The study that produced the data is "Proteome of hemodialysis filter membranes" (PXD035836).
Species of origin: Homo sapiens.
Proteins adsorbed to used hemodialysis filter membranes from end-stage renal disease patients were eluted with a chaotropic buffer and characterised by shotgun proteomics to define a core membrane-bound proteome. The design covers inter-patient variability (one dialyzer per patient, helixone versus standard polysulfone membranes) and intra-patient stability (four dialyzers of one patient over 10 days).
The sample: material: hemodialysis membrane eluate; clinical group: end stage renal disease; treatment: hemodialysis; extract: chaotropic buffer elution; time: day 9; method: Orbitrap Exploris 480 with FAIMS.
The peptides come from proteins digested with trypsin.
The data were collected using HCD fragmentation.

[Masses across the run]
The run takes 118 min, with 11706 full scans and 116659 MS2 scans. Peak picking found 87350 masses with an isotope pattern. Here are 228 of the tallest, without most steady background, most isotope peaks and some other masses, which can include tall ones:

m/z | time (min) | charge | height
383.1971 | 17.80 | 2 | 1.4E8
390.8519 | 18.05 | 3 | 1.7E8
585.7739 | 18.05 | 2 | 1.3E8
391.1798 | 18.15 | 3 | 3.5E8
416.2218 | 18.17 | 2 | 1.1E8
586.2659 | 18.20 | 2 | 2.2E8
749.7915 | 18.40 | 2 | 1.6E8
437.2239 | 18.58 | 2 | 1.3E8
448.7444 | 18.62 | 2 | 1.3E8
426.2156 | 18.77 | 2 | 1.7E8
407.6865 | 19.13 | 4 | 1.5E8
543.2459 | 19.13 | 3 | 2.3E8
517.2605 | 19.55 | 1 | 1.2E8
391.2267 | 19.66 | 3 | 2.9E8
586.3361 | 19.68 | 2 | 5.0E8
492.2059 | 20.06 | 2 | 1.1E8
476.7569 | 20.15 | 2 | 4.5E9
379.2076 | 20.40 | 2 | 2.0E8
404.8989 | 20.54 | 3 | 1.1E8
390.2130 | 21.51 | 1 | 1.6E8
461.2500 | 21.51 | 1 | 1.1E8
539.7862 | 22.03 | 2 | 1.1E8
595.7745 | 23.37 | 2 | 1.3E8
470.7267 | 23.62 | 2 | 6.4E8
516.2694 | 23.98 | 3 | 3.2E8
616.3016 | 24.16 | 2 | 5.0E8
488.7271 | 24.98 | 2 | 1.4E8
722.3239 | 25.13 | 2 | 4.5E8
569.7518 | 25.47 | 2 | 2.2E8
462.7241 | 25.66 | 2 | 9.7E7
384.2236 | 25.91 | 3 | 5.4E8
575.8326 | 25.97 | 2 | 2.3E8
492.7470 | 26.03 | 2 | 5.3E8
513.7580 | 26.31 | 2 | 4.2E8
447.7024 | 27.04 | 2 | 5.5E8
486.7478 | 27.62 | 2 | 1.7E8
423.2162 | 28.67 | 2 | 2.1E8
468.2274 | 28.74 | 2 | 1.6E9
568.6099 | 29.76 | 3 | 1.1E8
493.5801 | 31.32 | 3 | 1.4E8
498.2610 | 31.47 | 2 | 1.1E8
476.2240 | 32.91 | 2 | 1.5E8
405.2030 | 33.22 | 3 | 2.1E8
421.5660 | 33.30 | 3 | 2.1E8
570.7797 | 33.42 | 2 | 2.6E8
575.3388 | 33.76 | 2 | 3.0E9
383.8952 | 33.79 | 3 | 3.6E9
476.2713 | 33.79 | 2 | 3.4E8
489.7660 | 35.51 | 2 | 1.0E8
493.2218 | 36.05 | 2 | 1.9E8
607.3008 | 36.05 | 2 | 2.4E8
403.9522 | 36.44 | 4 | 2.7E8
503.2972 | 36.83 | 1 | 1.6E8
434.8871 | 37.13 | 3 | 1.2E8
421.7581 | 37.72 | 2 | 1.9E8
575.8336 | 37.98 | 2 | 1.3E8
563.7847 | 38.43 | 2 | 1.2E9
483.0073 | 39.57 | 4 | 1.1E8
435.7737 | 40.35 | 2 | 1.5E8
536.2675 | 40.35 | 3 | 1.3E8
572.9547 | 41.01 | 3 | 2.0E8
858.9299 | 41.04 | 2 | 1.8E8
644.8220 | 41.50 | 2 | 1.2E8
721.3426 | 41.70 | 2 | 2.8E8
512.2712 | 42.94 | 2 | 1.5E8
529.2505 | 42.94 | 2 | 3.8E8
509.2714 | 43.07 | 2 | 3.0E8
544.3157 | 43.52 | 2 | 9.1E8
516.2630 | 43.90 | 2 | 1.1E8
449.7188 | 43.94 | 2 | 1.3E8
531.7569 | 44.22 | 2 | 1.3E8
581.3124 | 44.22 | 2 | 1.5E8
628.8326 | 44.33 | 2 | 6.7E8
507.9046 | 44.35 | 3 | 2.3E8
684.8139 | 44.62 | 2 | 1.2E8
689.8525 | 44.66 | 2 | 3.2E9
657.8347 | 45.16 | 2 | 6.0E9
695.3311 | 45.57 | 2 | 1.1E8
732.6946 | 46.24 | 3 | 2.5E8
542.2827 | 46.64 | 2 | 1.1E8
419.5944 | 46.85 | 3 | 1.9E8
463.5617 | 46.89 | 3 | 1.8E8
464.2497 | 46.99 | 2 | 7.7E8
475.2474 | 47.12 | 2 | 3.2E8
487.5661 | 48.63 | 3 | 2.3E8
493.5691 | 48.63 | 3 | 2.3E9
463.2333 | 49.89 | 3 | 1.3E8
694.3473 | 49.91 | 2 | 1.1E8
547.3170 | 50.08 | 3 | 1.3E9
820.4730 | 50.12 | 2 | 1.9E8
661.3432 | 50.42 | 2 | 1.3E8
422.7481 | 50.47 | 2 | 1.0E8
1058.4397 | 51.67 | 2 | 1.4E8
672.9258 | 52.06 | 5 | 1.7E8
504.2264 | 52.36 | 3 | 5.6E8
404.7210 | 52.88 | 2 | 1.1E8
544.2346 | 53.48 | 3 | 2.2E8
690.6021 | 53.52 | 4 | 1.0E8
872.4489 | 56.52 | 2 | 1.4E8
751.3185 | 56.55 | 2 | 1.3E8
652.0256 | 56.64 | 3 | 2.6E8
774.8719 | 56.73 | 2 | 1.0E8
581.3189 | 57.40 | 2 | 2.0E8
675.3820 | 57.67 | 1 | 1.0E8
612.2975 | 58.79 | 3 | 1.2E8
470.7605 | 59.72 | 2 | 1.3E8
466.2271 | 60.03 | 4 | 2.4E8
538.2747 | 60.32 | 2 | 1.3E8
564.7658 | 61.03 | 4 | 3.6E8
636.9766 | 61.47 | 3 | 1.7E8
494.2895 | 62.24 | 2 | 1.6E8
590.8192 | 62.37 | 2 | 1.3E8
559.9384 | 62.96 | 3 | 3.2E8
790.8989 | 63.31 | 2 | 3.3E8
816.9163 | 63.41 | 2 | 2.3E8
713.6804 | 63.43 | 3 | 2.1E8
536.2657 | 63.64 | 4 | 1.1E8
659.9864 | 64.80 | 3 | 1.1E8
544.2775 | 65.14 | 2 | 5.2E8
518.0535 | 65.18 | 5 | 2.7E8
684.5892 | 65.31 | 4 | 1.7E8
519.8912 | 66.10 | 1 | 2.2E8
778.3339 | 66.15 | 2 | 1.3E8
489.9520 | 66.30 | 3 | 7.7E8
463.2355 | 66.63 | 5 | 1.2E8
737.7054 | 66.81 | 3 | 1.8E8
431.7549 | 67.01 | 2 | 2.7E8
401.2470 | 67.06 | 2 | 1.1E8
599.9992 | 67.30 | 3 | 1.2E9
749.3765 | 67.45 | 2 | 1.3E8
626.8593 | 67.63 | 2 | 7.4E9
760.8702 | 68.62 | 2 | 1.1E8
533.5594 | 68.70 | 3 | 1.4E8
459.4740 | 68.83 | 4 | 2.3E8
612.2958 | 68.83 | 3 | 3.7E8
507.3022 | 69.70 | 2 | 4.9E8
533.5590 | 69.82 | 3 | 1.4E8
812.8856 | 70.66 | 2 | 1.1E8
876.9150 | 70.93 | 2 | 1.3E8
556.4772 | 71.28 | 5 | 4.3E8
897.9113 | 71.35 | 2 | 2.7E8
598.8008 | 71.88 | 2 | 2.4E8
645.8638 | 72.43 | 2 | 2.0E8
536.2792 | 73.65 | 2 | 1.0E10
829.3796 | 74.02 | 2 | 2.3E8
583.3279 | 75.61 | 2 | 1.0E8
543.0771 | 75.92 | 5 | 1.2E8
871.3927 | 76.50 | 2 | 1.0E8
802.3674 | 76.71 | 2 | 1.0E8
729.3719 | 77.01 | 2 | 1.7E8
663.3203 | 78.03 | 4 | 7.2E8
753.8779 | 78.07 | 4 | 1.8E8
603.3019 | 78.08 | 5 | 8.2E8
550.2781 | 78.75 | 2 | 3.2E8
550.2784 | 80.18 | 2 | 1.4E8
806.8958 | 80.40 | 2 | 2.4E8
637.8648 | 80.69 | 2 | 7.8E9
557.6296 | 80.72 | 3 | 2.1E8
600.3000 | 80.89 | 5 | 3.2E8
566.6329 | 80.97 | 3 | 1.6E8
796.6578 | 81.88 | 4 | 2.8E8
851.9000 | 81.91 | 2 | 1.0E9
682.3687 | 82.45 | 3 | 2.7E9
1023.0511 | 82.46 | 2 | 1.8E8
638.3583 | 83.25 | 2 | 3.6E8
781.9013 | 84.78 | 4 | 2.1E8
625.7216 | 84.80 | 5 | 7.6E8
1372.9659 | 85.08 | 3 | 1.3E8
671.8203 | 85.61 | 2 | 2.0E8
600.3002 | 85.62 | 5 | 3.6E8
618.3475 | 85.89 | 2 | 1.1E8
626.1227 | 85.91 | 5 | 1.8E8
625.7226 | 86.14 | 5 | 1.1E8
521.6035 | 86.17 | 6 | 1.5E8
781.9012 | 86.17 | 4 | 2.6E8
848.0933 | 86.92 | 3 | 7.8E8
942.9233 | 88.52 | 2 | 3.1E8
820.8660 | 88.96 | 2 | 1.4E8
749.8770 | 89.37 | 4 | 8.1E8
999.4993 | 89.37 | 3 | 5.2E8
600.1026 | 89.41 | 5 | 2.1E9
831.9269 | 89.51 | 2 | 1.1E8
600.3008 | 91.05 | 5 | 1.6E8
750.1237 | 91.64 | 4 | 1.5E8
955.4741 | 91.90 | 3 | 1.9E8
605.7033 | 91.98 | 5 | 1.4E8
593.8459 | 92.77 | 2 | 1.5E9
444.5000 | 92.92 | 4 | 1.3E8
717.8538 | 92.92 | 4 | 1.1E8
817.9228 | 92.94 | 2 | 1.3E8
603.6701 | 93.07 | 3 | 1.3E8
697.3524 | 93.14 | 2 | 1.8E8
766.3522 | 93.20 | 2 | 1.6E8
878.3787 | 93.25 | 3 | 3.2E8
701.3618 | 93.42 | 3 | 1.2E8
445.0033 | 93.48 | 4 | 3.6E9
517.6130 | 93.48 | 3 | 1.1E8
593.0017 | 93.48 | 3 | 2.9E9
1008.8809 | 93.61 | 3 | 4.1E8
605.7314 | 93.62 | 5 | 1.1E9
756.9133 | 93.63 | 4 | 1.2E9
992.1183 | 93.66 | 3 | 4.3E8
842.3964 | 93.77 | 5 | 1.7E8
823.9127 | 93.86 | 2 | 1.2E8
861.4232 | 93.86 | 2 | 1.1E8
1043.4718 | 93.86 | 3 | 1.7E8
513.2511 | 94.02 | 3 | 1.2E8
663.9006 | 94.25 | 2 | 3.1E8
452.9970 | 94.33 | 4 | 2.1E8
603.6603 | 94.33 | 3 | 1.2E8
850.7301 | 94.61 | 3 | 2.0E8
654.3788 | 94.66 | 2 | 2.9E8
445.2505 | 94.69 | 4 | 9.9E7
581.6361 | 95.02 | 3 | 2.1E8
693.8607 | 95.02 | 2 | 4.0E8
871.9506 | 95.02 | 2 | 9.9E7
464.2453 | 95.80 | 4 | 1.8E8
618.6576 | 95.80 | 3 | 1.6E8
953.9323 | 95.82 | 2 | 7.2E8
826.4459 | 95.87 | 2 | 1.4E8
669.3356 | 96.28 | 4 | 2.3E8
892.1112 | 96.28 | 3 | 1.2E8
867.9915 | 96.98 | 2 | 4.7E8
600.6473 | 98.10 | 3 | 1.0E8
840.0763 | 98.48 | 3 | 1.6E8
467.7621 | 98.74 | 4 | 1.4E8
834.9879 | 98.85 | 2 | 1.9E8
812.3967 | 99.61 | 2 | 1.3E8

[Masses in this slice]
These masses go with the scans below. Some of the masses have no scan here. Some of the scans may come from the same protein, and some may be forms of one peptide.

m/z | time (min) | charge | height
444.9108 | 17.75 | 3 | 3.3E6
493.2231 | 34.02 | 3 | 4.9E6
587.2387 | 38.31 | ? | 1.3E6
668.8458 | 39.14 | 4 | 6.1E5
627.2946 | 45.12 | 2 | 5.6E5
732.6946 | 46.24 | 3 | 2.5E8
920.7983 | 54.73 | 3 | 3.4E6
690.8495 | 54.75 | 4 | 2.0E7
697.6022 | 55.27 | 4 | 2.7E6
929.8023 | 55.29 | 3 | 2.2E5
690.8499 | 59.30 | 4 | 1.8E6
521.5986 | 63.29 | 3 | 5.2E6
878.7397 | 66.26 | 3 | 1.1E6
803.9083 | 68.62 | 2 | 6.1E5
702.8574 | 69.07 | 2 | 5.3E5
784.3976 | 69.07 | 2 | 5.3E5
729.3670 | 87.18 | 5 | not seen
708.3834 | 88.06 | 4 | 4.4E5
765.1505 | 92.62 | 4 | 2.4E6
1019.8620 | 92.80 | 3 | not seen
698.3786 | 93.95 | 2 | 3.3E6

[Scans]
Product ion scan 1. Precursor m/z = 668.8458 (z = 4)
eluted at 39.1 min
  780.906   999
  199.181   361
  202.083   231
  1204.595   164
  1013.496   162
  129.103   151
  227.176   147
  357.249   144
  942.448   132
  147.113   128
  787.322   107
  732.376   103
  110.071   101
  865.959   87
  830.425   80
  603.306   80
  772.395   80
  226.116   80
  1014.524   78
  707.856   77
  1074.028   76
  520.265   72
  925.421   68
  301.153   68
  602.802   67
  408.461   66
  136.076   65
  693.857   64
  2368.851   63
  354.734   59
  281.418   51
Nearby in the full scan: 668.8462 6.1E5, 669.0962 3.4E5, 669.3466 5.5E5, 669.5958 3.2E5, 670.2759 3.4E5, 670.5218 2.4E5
ID: LLSNVEGDNAVPMQHNNRPTQPLK (fairly high, 90%)
Peak identities: 780.906 -> y13²⁺, 199.181 -> a2, 202.083 -> SN internal, 1013.496 -> b10, 129.103 -> y1-H2O, 227.176 -> b2, 357.249 -> y3, 942.448 -> b9, 147.113 -> y1, 732.376 -> y12²⁺, 110.071 -> immonium H, 865.959 -> y15²⁺, 772.395 -> y13-NH3²⁺, 226.116 -> QP internal, 925.421 -> b9-NH3, 301.153 -> SNV internal

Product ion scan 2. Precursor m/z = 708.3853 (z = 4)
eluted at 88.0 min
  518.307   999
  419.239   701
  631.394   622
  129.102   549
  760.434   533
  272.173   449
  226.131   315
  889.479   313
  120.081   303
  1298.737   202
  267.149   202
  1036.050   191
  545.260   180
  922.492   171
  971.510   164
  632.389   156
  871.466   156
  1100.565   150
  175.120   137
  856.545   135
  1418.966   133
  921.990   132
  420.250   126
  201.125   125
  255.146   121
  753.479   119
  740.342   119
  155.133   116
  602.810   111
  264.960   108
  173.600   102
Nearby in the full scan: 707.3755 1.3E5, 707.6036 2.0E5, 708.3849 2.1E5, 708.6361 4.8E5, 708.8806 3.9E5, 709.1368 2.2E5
ID: LSLKPTLTEESVKESAEVEEIVFPR (fairly high, 90%)
Peak identities: 518.307 -> y4, 419.239 -> y3, 631.394 -> y5, 760.434 -> y6, 272.173 -> y2, 889.479 -> y7, 120.081 -> immonium F, 1298.737 -> b12, 1036.050 -> b19²⁺, 922.492 -> b17²⁺ iso1, 971.510 -> b18²⁺, 871.466 -> y7-H2O, 1100.565 -> b20²⁺, 175.120 -> y1, 921.990 -> b17²⁺, 201.125 -> b2, 255.146 -> y2-NH3, 753.479 -> b7

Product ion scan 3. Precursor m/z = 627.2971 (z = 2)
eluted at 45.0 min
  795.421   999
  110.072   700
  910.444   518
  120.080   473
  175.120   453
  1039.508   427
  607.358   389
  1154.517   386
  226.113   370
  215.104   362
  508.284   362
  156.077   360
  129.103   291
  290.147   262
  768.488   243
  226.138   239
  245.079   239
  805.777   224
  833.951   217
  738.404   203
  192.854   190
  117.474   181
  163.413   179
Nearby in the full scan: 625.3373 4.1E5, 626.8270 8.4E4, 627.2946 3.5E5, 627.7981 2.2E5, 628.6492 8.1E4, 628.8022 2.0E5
ID: VDEDGMVYAVR (high, 99%)
Peak identities: 795.421 -> y7, 910.444 -> y8, 175.120 -> y1, 607.358 -> y5, 1154.517 -> y10, 215.104 -> b2, 508.284 -> y4, 245.079 -> DE internal, 738.404 -> y6

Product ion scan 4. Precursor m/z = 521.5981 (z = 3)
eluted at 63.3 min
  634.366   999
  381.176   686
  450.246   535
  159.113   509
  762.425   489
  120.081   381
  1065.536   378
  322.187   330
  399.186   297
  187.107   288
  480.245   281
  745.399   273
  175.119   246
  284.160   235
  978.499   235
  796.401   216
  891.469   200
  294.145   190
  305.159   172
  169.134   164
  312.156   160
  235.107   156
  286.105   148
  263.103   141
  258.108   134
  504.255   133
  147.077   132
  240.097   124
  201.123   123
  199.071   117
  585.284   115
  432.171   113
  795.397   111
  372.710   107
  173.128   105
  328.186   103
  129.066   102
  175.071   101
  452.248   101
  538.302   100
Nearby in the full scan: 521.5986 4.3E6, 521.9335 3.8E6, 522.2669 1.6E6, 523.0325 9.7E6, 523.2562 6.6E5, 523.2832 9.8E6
ID: [-18.0106]-ESISVSSEQLAQFR (medium, 75%)
Peak identities: 634.366 -> y5, 381.176 -> b4-H2O, 450.246 -> y3, 159.113 -> SV-CO internal, 762.425 -> y6, 120.081 -> immonium F, 1065.536 -> y9, 322.187 -> y2, 399.186 -> b4, 187.107 -> SV internal, 480.245 -> b5-H2O, 745.399 -> y6-NH3, 175.119 -> y1, 284.160 -> a3, 978.499 -> y8, 891.469 -> y7, 294.145 -> b3-H2O, 305.159 -> y2-NH3, 312.156 -> b3, 258.108 -> EQ internal, 504.255 -> y4-NH3, 147.077 -> SS-CO internal, 240.097 -> EQ-H2O internal, 201.123 -> SI internal, 199.071 -> b2, 585.284 -> b6, 432.171 -> SSEQ internal, 173.128 -> SI-CO internal, 175.071 -> SS internal

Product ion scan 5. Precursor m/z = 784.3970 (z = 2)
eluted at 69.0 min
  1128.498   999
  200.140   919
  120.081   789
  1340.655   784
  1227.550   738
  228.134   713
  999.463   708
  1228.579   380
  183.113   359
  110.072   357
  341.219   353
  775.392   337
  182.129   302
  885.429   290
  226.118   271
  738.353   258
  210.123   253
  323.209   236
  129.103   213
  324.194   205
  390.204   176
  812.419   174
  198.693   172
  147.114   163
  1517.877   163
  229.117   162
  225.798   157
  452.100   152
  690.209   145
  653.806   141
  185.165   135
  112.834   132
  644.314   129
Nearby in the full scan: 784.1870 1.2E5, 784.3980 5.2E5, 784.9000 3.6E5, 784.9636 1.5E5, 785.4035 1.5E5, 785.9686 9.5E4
ID: QVLVENFSNFTNR (high, 99%)
Peak identities: 1128.498 -> y9, 200.140 -> a2, 120.081 -> immonium F, 1340.655 -> y11, 228.134 -> b2, 999.463 -> y8, 341.219 -> b3, 775.392 -> precursor-H2O²⁺, 885.429 -> y7, 738.353 -> y6, 210.123 -> b2-H2O, 323.209 -> b3-H2O, 324.194 -> b3-NH3, 390.204 -> y3, 812.419 -> b7-H2O, 229.117 -> VE internal

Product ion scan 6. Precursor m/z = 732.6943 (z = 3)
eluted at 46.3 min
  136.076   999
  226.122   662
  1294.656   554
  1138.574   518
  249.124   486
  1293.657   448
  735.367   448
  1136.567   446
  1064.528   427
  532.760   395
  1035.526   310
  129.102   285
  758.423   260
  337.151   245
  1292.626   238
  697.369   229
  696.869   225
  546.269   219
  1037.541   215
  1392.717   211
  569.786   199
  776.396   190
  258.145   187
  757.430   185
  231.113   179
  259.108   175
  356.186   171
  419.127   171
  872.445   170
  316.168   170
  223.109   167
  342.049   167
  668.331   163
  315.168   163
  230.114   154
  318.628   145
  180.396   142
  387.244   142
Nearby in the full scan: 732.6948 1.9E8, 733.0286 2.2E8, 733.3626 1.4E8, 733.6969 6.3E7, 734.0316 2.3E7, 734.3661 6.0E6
ID: no reliable match

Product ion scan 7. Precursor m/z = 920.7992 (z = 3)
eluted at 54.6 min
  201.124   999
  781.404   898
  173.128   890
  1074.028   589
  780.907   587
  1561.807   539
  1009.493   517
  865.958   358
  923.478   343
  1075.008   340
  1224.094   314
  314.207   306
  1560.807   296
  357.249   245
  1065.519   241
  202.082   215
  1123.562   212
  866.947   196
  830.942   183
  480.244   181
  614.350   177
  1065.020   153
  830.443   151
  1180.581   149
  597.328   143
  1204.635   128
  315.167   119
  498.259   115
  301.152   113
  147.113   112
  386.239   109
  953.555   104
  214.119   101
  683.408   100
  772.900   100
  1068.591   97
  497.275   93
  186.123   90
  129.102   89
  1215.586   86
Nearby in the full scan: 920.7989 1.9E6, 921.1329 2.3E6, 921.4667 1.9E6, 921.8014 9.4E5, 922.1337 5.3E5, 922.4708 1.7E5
Against scan 1, this peptide measures about 88.02 Da heavier. The peaks in common include scan 1's y1, y3, y13²⁺ and y15²⁺.
ID: SLLSNVEGDN[+0.9840]AVPMQHNNRPTQPLK (fairly high, 85%) / SLLSNVEGDNAVPMQHN[+0.9840]NRPTQPLK (very low, 10%)
These differ only in where the modification sits.
Peak identities for the first candidate: 201.124 -> b2, 781.404 -> y13²⁺ iso1, 173.128 -> a2, 1074.028 -> y19²⁺, 780.907 -> y13²⁺, 1561.807 -> y13 iso1, 1009.493 -> y18²⁺, 865.958 -> y15²⁺, 923.478 -> y16²⁺, 1224.094 -> y22²⁺, 314.207 -> b3, 1560.807 -> y13, 357.249 -> y3, 1065.519 -> y19-NH3²⁺, 202.082 -> SN internal, 1123.562 -> y20²⁺, 830.942 -> y14²⁺ iso1, 614.350 -> b6, 1065.020 -> y19-H2O²⁺, 830.443 -> y14²⁺, 1180.581 -> y21²⁺, 597.328 -> b6-NH3, 315.167 -> LSN internal, 498.259 -> b5-NH3, 301.152 -> SNV internal, 147.113 -> y1, 953.555 -> y8, 214.119 -> NV internal, 683.408 -> y6, 497.275 -> b5-H2O, 186.123 -> NV-CO internal, 129.102 -> y1-H2O, 1215.586 -> y22-NH3²⁺

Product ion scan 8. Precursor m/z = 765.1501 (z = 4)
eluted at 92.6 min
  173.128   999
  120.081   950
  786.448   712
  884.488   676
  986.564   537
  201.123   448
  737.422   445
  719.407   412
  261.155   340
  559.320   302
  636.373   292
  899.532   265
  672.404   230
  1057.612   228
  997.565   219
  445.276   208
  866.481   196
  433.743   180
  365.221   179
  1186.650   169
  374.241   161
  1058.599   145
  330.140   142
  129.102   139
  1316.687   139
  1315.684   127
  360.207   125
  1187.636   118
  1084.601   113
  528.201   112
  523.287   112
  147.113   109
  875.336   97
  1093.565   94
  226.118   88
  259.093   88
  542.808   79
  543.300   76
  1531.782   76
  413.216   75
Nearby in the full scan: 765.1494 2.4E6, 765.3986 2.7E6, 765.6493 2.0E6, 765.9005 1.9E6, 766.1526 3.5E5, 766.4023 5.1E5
ID: TVPPAVTGITFLSGGQSEEEASINLNAINK (high, 99%)
Peak identities: 173.128 -> a2, 120.081 -> immonium F, 786.448 -> y7, 986.564 -> y9, 201.123 -> b2, 261.155 -> y2, 559.320 -> y5, 899.532 -> y8, 672.404 -> y6, 1057.612 -> y10, 445.276 -> y4, 365.221 -> VPPA internal, 1186.650 -> y11, 374.241 -> y3, 330.140 -> SGGQ internal, 129.102 -> y1-H2O, 1316.687 -> y12 iso1, 1315.684 -> y12, 1084.601 -> b11, 523.287 -> PPAVTG internal, 147.113 -> y1, 259.093 -> EE internal, 413.216 -> NLNA internal

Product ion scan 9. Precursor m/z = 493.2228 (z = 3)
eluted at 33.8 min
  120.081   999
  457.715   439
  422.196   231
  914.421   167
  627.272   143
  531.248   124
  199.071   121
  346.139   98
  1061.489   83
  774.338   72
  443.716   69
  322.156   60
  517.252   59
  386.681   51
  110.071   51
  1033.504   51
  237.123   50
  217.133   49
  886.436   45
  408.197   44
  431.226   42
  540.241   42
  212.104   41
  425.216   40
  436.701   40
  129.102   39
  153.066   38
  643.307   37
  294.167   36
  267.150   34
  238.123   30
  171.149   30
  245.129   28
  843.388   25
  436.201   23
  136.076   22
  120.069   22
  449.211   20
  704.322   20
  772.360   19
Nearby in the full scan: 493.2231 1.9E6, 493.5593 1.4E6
ID: GDSGGAFAVQDPNDK (fairly high, 90%)
Peak identities: 120.081 -> immonium F, 443.716 -> y8²⁺, 517.252 -> y9²⁺, 1033.504 -> y9, 237.123 -> y4²⁺, 886.436 -> y8, 408.197 -> y7²⁺, 129.102 -> y1-H2O

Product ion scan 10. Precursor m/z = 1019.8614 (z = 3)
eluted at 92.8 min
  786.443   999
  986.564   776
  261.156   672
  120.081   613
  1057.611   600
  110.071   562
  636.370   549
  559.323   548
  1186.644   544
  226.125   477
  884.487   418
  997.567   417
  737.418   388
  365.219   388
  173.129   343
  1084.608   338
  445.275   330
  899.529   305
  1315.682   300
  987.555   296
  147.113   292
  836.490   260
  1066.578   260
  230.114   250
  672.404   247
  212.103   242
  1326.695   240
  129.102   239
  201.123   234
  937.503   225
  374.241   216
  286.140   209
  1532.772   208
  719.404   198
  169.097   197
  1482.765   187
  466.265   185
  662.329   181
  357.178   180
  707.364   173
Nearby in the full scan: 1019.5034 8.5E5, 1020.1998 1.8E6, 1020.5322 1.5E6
Same neutral mass as scan 8, at another charge and at about the same time. The peaks in common include that scan's y5, y6, y7, y8, y9, y10, y11 and y12.
ID: TVPPAVTGITFLSGGQSEEEASINLNAINK (high, 99%)
Peak identities: 786.443 -> y7, 986.564 -> y9, 261.156 -> y2, 120.081 -> immonium F, 1057.611 -> y10, 559.323 -> y5, 1186.644 -> y11, 365.219 -> VPPA internal, 173.129 -> a2, 1084.608 -> b11, 445.275 -> y4, 899.529 -> y8, 1315.682 -> y12, 147.113 -> y1, 836.490 -> b9, 1066.578 -> b11-H2O, 672.404 -> y6, 129.102 -> y1-H2O, 201.123 -> b2, 374.241 -> y3, 169.097 -> PA internal, 466.265 -> b5

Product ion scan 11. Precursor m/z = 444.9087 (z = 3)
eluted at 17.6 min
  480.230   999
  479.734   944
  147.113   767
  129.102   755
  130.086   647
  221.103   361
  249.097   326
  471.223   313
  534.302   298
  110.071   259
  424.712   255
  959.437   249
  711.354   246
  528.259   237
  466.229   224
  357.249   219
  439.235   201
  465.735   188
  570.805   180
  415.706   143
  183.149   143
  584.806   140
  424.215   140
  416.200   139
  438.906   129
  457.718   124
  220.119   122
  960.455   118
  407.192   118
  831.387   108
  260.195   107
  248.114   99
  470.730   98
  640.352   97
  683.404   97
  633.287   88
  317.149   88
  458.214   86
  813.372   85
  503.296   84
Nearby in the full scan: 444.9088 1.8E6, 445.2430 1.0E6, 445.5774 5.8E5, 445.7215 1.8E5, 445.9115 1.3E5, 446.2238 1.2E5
Compared with scan 7, this peptide measures about 1427.67 Da lighter. Shared peaks include that scan's y1, y3 and y6.
ID: QHNNRPTQPLK (high, 99%)
Peak identities: 480.230 -> b8-NH3²⁺, 479.734 -> b8-H2O²⁺, 147.113 -> y1, 129.102 -> y1-H2O, 130.086 -> y1-NH3, 249.097 -> b2-NH3, 534.302 -> y9²⁺, 110.071 -> immonium H, 424.712 -> b7²⁺, 959.437 -> b8-NH3, 528.259 -> b9-H2O²⁺, 357.249 -> y3, 439.235 -> precursor-NH3³⁺, 415.706 -> b7-H2O²⁺, 584.806 -> b10-H2O²⁺, 424.215 -> PTQP internal, 416.200 -> b7-NH3²⁺, 438.906 -> precursor-H2O³⁺, 831.387 -> b7-NH3, 260.195 -> y2, 248.114 -> b2-H2O, 683.404 -> y6, 633.287 -> b5-NH3, 317.149 -> b5-NH3²⁺

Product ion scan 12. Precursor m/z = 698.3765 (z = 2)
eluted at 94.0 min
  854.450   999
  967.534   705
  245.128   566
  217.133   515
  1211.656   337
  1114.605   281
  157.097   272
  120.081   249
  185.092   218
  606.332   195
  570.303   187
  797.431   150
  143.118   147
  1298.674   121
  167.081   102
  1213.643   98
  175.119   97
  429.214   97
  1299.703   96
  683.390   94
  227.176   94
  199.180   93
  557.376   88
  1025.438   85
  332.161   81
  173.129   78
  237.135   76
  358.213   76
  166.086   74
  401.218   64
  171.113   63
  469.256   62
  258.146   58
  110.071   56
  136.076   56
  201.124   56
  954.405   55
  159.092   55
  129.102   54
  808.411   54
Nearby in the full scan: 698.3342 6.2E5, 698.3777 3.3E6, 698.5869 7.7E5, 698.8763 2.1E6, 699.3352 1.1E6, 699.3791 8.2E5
ID: PSPFIGNLTFFR (high, 99%)
Peak identities: 854.450 -> y7, 967.534 -> y8, 245.128 -> PF internal, 217.133 -> PF-CO internal, 1211.656 -> y10, 1114.605 -> y9, 157.097 -> a2, 120.081 -> immonium F, 185.092 -> b2, 606.332 -> y10²⁺, 570.303 -> y4, 797.431 -> y6, 143.118 -> IG-CO internal, 167.081 -> b2-H2O, 175.119 -> y1, 429.214 -> b4, 683.390 -> y5, 332.161 -> SPF internal, 358.213 -> PFI internal, 401.218 -> a4, 171.113 -> IG internal, 469.256 -> y3

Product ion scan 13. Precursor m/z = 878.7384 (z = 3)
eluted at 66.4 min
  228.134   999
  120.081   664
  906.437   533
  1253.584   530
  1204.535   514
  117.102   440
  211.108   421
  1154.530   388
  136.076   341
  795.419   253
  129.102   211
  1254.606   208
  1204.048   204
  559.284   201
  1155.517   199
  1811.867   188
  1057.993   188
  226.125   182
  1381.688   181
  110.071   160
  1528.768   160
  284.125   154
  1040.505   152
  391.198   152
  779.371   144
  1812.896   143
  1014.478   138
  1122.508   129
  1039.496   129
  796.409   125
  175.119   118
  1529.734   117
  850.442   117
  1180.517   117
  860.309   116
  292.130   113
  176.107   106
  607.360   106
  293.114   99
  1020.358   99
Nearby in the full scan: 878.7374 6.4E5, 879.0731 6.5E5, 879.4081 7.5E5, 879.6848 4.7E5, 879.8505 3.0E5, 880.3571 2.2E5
Relative to scan 3, this peptide measures about 1380.61 Da heavier. The peaks in common include that scan's y1, y5, y7 and y10.
ID: VQYESSEPADFKVDEDGMVYAVR (high, 99%)
Peak identities: 228.134 -> b2, 120.081 -> immonium F, 906.437 -> y16²⁺, 1253.584 -> y11, 211.108 -> b2-NH3, 1154.530 -> y10, 136.076 -> immonium Y, 795.419 -> y7, 1204.048 -> y21²⁺, 1811.867 -> y16, 1057.993 -> y19²⁺, 1381.688 -> y12, 1528.768 -> y13, 284.125 -> PAD internal, 1040.505 -> y9 iso1, 391.198 -> b3, 1014.478 -> y18²⁺, 1122.508 -> y20²⁺, 1039.496 -> y9, 175.119 -> y1, 292.130 -> QY internal, 607.360 -> y5, 293.114 -> YE internal

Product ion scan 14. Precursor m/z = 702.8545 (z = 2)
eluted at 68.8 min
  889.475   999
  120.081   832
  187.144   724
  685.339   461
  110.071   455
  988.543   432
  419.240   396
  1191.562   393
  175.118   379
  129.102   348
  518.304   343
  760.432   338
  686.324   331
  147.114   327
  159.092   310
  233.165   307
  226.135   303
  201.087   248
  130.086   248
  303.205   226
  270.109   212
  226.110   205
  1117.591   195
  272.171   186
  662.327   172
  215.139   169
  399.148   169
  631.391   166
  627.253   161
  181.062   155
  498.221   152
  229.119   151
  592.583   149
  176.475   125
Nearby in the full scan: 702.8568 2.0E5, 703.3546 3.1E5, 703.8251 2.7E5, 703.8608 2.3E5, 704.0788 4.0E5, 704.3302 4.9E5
Against scan 2, the neutral mass is about 1425.82 Da lighter. Shared peaks include that scan's y1, y2, y3, y4, y5, y6 and y7.
ID: ESAEVEEIVFPR (high, 99%)
Peak identities: 889.475 -> y7, 120.081 -> immonium F, 988.543 -> y8, 419.240 -> y3, 175.118 -> y1, 518.304 -> y4, 760.432 -> y6, 201.087 -> AE internal, 270.109 -> b3-H2O, 1117.591 -> y9, 272.171 -> y2, 399.148 -> b4-H2O, 631.391 -> y5, 498.221 -> b5-H2O, 229.119 -> EV internal

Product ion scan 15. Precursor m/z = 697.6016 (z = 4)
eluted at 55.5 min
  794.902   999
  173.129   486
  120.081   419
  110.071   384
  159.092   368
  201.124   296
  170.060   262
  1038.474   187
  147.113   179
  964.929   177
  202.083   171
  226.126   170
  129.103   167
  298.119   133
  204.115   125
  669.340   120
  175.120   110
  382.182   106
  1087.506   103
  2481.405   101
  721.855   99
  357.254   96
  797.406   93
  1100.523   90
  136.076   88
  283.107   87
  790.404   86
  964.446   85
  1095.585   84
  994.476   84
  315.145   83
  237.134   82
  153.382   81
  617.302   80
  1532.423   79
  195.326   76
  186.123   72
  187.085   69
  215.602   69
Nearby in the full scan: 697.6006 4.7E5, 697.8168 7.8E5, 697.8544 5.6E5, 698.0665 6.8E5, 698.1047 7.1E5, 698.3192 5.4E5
ID: SLLSNVEGDNAVPMQHNNRPT[+27.9949]QPLK (very low, 35%)
Peak identities: 794.902 -> y13²⁺, 173.129 -> a2, 110.071 -> immonium H, 201.124 -> b2, 147.113 -> y1, 202.083 -> SN internal, 129.103 -> y1-H2O, 1087.506 -> b20²⁺, 357.254 -> y3, 1100.523 -> b11, 1095.585 -> y9, 994.476 -> y17²⁺

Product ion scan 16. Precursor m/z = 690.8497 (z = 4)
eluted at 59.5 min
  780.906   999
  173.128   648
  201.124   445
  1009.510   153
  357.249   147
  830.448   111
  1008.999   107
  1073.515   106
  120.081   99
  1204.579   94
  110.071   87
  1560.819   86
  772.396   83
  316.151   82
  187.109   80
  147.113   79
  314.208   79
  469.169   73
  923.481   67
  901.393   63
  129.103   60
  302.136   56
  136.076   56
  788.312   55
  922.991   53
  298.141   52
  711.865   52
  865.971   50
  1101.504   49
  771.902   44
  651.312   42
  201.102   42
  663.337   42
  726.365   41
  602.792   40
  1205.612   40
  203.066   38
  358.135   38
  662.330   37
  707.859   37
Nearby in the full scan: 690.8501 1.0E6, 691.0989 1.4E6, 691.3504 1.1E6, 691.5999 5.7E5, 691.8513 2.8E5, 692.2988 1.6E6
Same neutral mass as scan 7, at another charge, but 5 min later. A modification may sit on another residue here, which would move the fragments between the two sites. Shared peaks include scan 7's b2, b3, y1, y3, y13, y13²⁺, y14²⁺ and y15²⁺.
ID: SLLSN[+0.9840]VEGDNAVPMQHNNRPTQPLK (low, 55%) / SLLSNVEGDN[+0.9840]AVPMQHNNRPTQPLK (very low, 25%)
These differ only in where the modification sits.
Peak identities for the first candidate: 780.906 -> y13²⁺, 173.128 -> a2, 201.124 -> b2, 1009.510 -> y18²⁺ iso1, 357.249 -> y3, 830.448 -> y14²⁺, 1008.999 -> y18²⁺, 1073.515 -> y19²⁺, 110.071 -> immonium H, 1560.819 -> y13, 772.396 -> y13-NH3²⁺, 316.151 -> LSN[+0.9840] internal, 147.113 -> y1, 314.208 -> b3, 129.103 -> y1-H2O, 302.136 -> SN[+0.9840]V internal, 922.991 -> y16²⁺, 298.141 -> LSN[+0.9840]-H2O internal, 865.971 -> y15²⁺, 1101.504 -> b11, 771.902 -> y13-H2O²⁺, 726.365 -> b7-H2O, 203.066 -> SN[+0.9840] internal, 358.135 -> GDNA internal

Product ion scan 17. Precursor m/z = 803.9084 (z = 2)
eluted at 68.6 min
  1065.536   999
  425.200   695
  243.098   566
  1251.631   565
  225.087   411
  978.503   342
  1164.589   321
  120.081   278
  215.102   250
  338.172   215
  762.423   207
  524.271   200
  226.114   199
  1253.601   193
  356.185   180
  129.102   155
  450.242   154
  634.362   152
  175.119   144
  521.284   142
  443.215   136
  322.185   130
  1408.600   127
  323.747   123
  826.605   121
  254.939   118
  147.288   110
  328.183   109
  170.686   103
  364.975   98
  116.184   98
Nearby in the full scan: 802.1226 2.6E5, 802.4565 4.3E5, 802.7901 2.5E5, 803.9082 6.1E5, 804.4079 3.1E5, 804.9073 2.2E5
ID: [+26.0157]-ESISVSSEQLAQFR (fairly high, 90%)
Peak identities: 1065.536 -> y9, 425.200 -> b4-H2O, 243.098 -> b2, 1251.631 -> y11, 225.087 -> b2-H2O, 978.503 -> y8, 1164.589 -> y10, 120.081 -> immonium F, 215.102 -> a2, 338.172 -> b3-H2O, 762.423 -> y6, 524.271 -> b5-H2O, 356.185 -> b3, 450.242 -> y3, 634.362 -> y5, 175.119 -> y1, 521.284 -> y4, 443.215 -> b4, 322.185 -> y2, 328.183 -> a3

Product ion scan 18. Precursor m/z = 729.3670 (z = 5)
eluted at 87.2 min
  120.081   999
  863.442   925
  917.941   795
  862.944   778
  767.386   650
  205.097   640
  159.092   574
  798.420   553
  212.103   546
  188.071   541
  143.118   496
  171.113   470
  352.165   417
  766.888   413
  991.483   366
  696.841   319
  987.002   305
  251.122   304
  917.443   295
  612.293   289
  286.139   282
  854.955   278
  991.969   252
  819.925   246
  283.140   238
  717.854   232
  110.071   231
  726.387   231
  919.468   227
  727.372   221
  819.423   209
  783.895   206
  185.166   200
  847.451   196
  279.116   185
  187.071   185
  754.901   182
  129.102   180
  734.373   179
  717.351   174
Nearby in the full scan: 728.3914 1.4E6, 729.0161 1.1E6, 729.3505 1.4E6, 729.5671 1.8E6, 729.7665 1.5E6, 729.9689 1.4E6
ID: no peptide assigned

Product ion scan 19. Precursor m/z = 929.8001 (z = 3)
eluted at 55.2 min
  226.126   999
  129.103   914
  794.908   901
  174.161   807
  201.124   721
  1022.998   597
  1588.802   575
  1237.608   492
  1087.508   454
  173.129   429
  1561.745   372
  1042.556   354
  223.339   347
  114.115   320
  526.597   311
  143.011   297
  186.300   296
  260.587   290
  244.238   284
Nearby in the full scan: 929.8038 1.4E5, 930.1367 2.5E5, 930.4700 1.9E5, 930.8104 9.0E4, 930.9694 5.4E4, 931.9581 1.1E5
ID: SLLSNVEGDNAVPMQHNNRPT[+27.9949]QPLK (very low, 30%)
Peak identities: 129.103 -> y1-H2O, 794.908 -> y13²⁺, 201.124 -> b2, 1022.998 -> y18²⁺, 1588.802 -> y13, 1237.608 -> y22²⁺, 1087.508 -> b20²⁺, 173.129 -> a2

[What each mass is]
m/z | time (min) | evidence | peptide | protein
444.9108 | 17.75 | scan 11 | QHNNRPTQPLK | CA1
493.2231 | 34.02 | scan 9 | GDSGGAFAVQDPNDK | C1S
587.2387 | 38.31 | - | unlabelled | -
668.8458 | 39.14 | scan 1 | LLSNVEGDNAVPMQHNNRPTQPLK | CA1
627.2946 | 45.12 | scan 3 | VDEDGMVYAVR | CDH2
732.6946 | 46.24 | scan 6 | unlabelled | -
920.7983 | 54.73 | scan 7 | SLLSNVEGDN[+0.9840]AVPMQHNNRPTQPLK (site uncertain) | CA1
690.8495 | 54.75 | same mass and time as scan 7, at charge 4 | SLLSNVEGDN[+0.9840]AVPMQHNNRPTQPLK (site uncertain) | CA1
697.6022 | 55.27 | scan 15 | SLLSNVEGDNAVPMQHNNRPT[+27.9949]QPLK (only a guess) | CA1, if the peptide is right
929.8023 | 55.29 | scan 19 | SLLSNVEGDNAVPMQHNNRPT[+27.9949]QPLK (only a guess) | CA1, if the peptide is right
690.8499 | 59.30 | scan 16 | SLLSN[+0.9840]VEGDNAVPMQHNNRPTQPLK (site uncertain) | CA1
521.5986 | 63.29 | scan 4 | [-18.0106]-ESISVSSEQLAQFR (uncertain) | CA1, if the peptide is right
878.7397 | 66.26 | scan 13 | VQYESSEPADFKVDEDGMVYAVR | CDH2
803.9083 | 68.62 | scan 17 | [+26.0157]-ESISVSSEQLAQFR | CA1
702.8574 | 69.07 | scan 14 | ESAEVEEIVFPR | CDH2
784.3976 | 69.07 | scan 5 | QVLVENFSNFTNR | TBXAS1
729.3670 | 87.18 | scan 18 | unlabelled | -
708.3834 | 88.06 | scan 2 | LSLKPTLTEESVKESAEVEEIVFPR | CDH2
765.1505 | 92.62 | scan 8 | TVPPAVTGITFLSGGQSEEEASINLNAINK | ALDOA
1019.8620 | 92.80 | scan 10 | TVPPAVTGITFLSGGQSEEEASINLNAINK | ALDOA
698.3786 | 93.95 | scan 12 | PSPFIGNLTFFR | TBXAS1

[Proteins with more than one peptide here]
- Scans 1, 7, 11, 16 and 17: 4 peptides of Carbonic anhydrase 1 (CA1, P00915). These scans cover residues 215-253 of its 261 residues. Scans 4, 15 and 19 may belong here too.
- Scans 2, 3, 13 and 14: 4 peptides of Cadherin-2 (CDH2, P19022). These scans cover residues 69-91 and 121-145 of its 906 residues.
- Scans 5 and 12: 2 peptides of Thromboxane-A synthase (TBXAS1, P24557). These scans cover residues 49-60 and 98-110 of its 533 residues.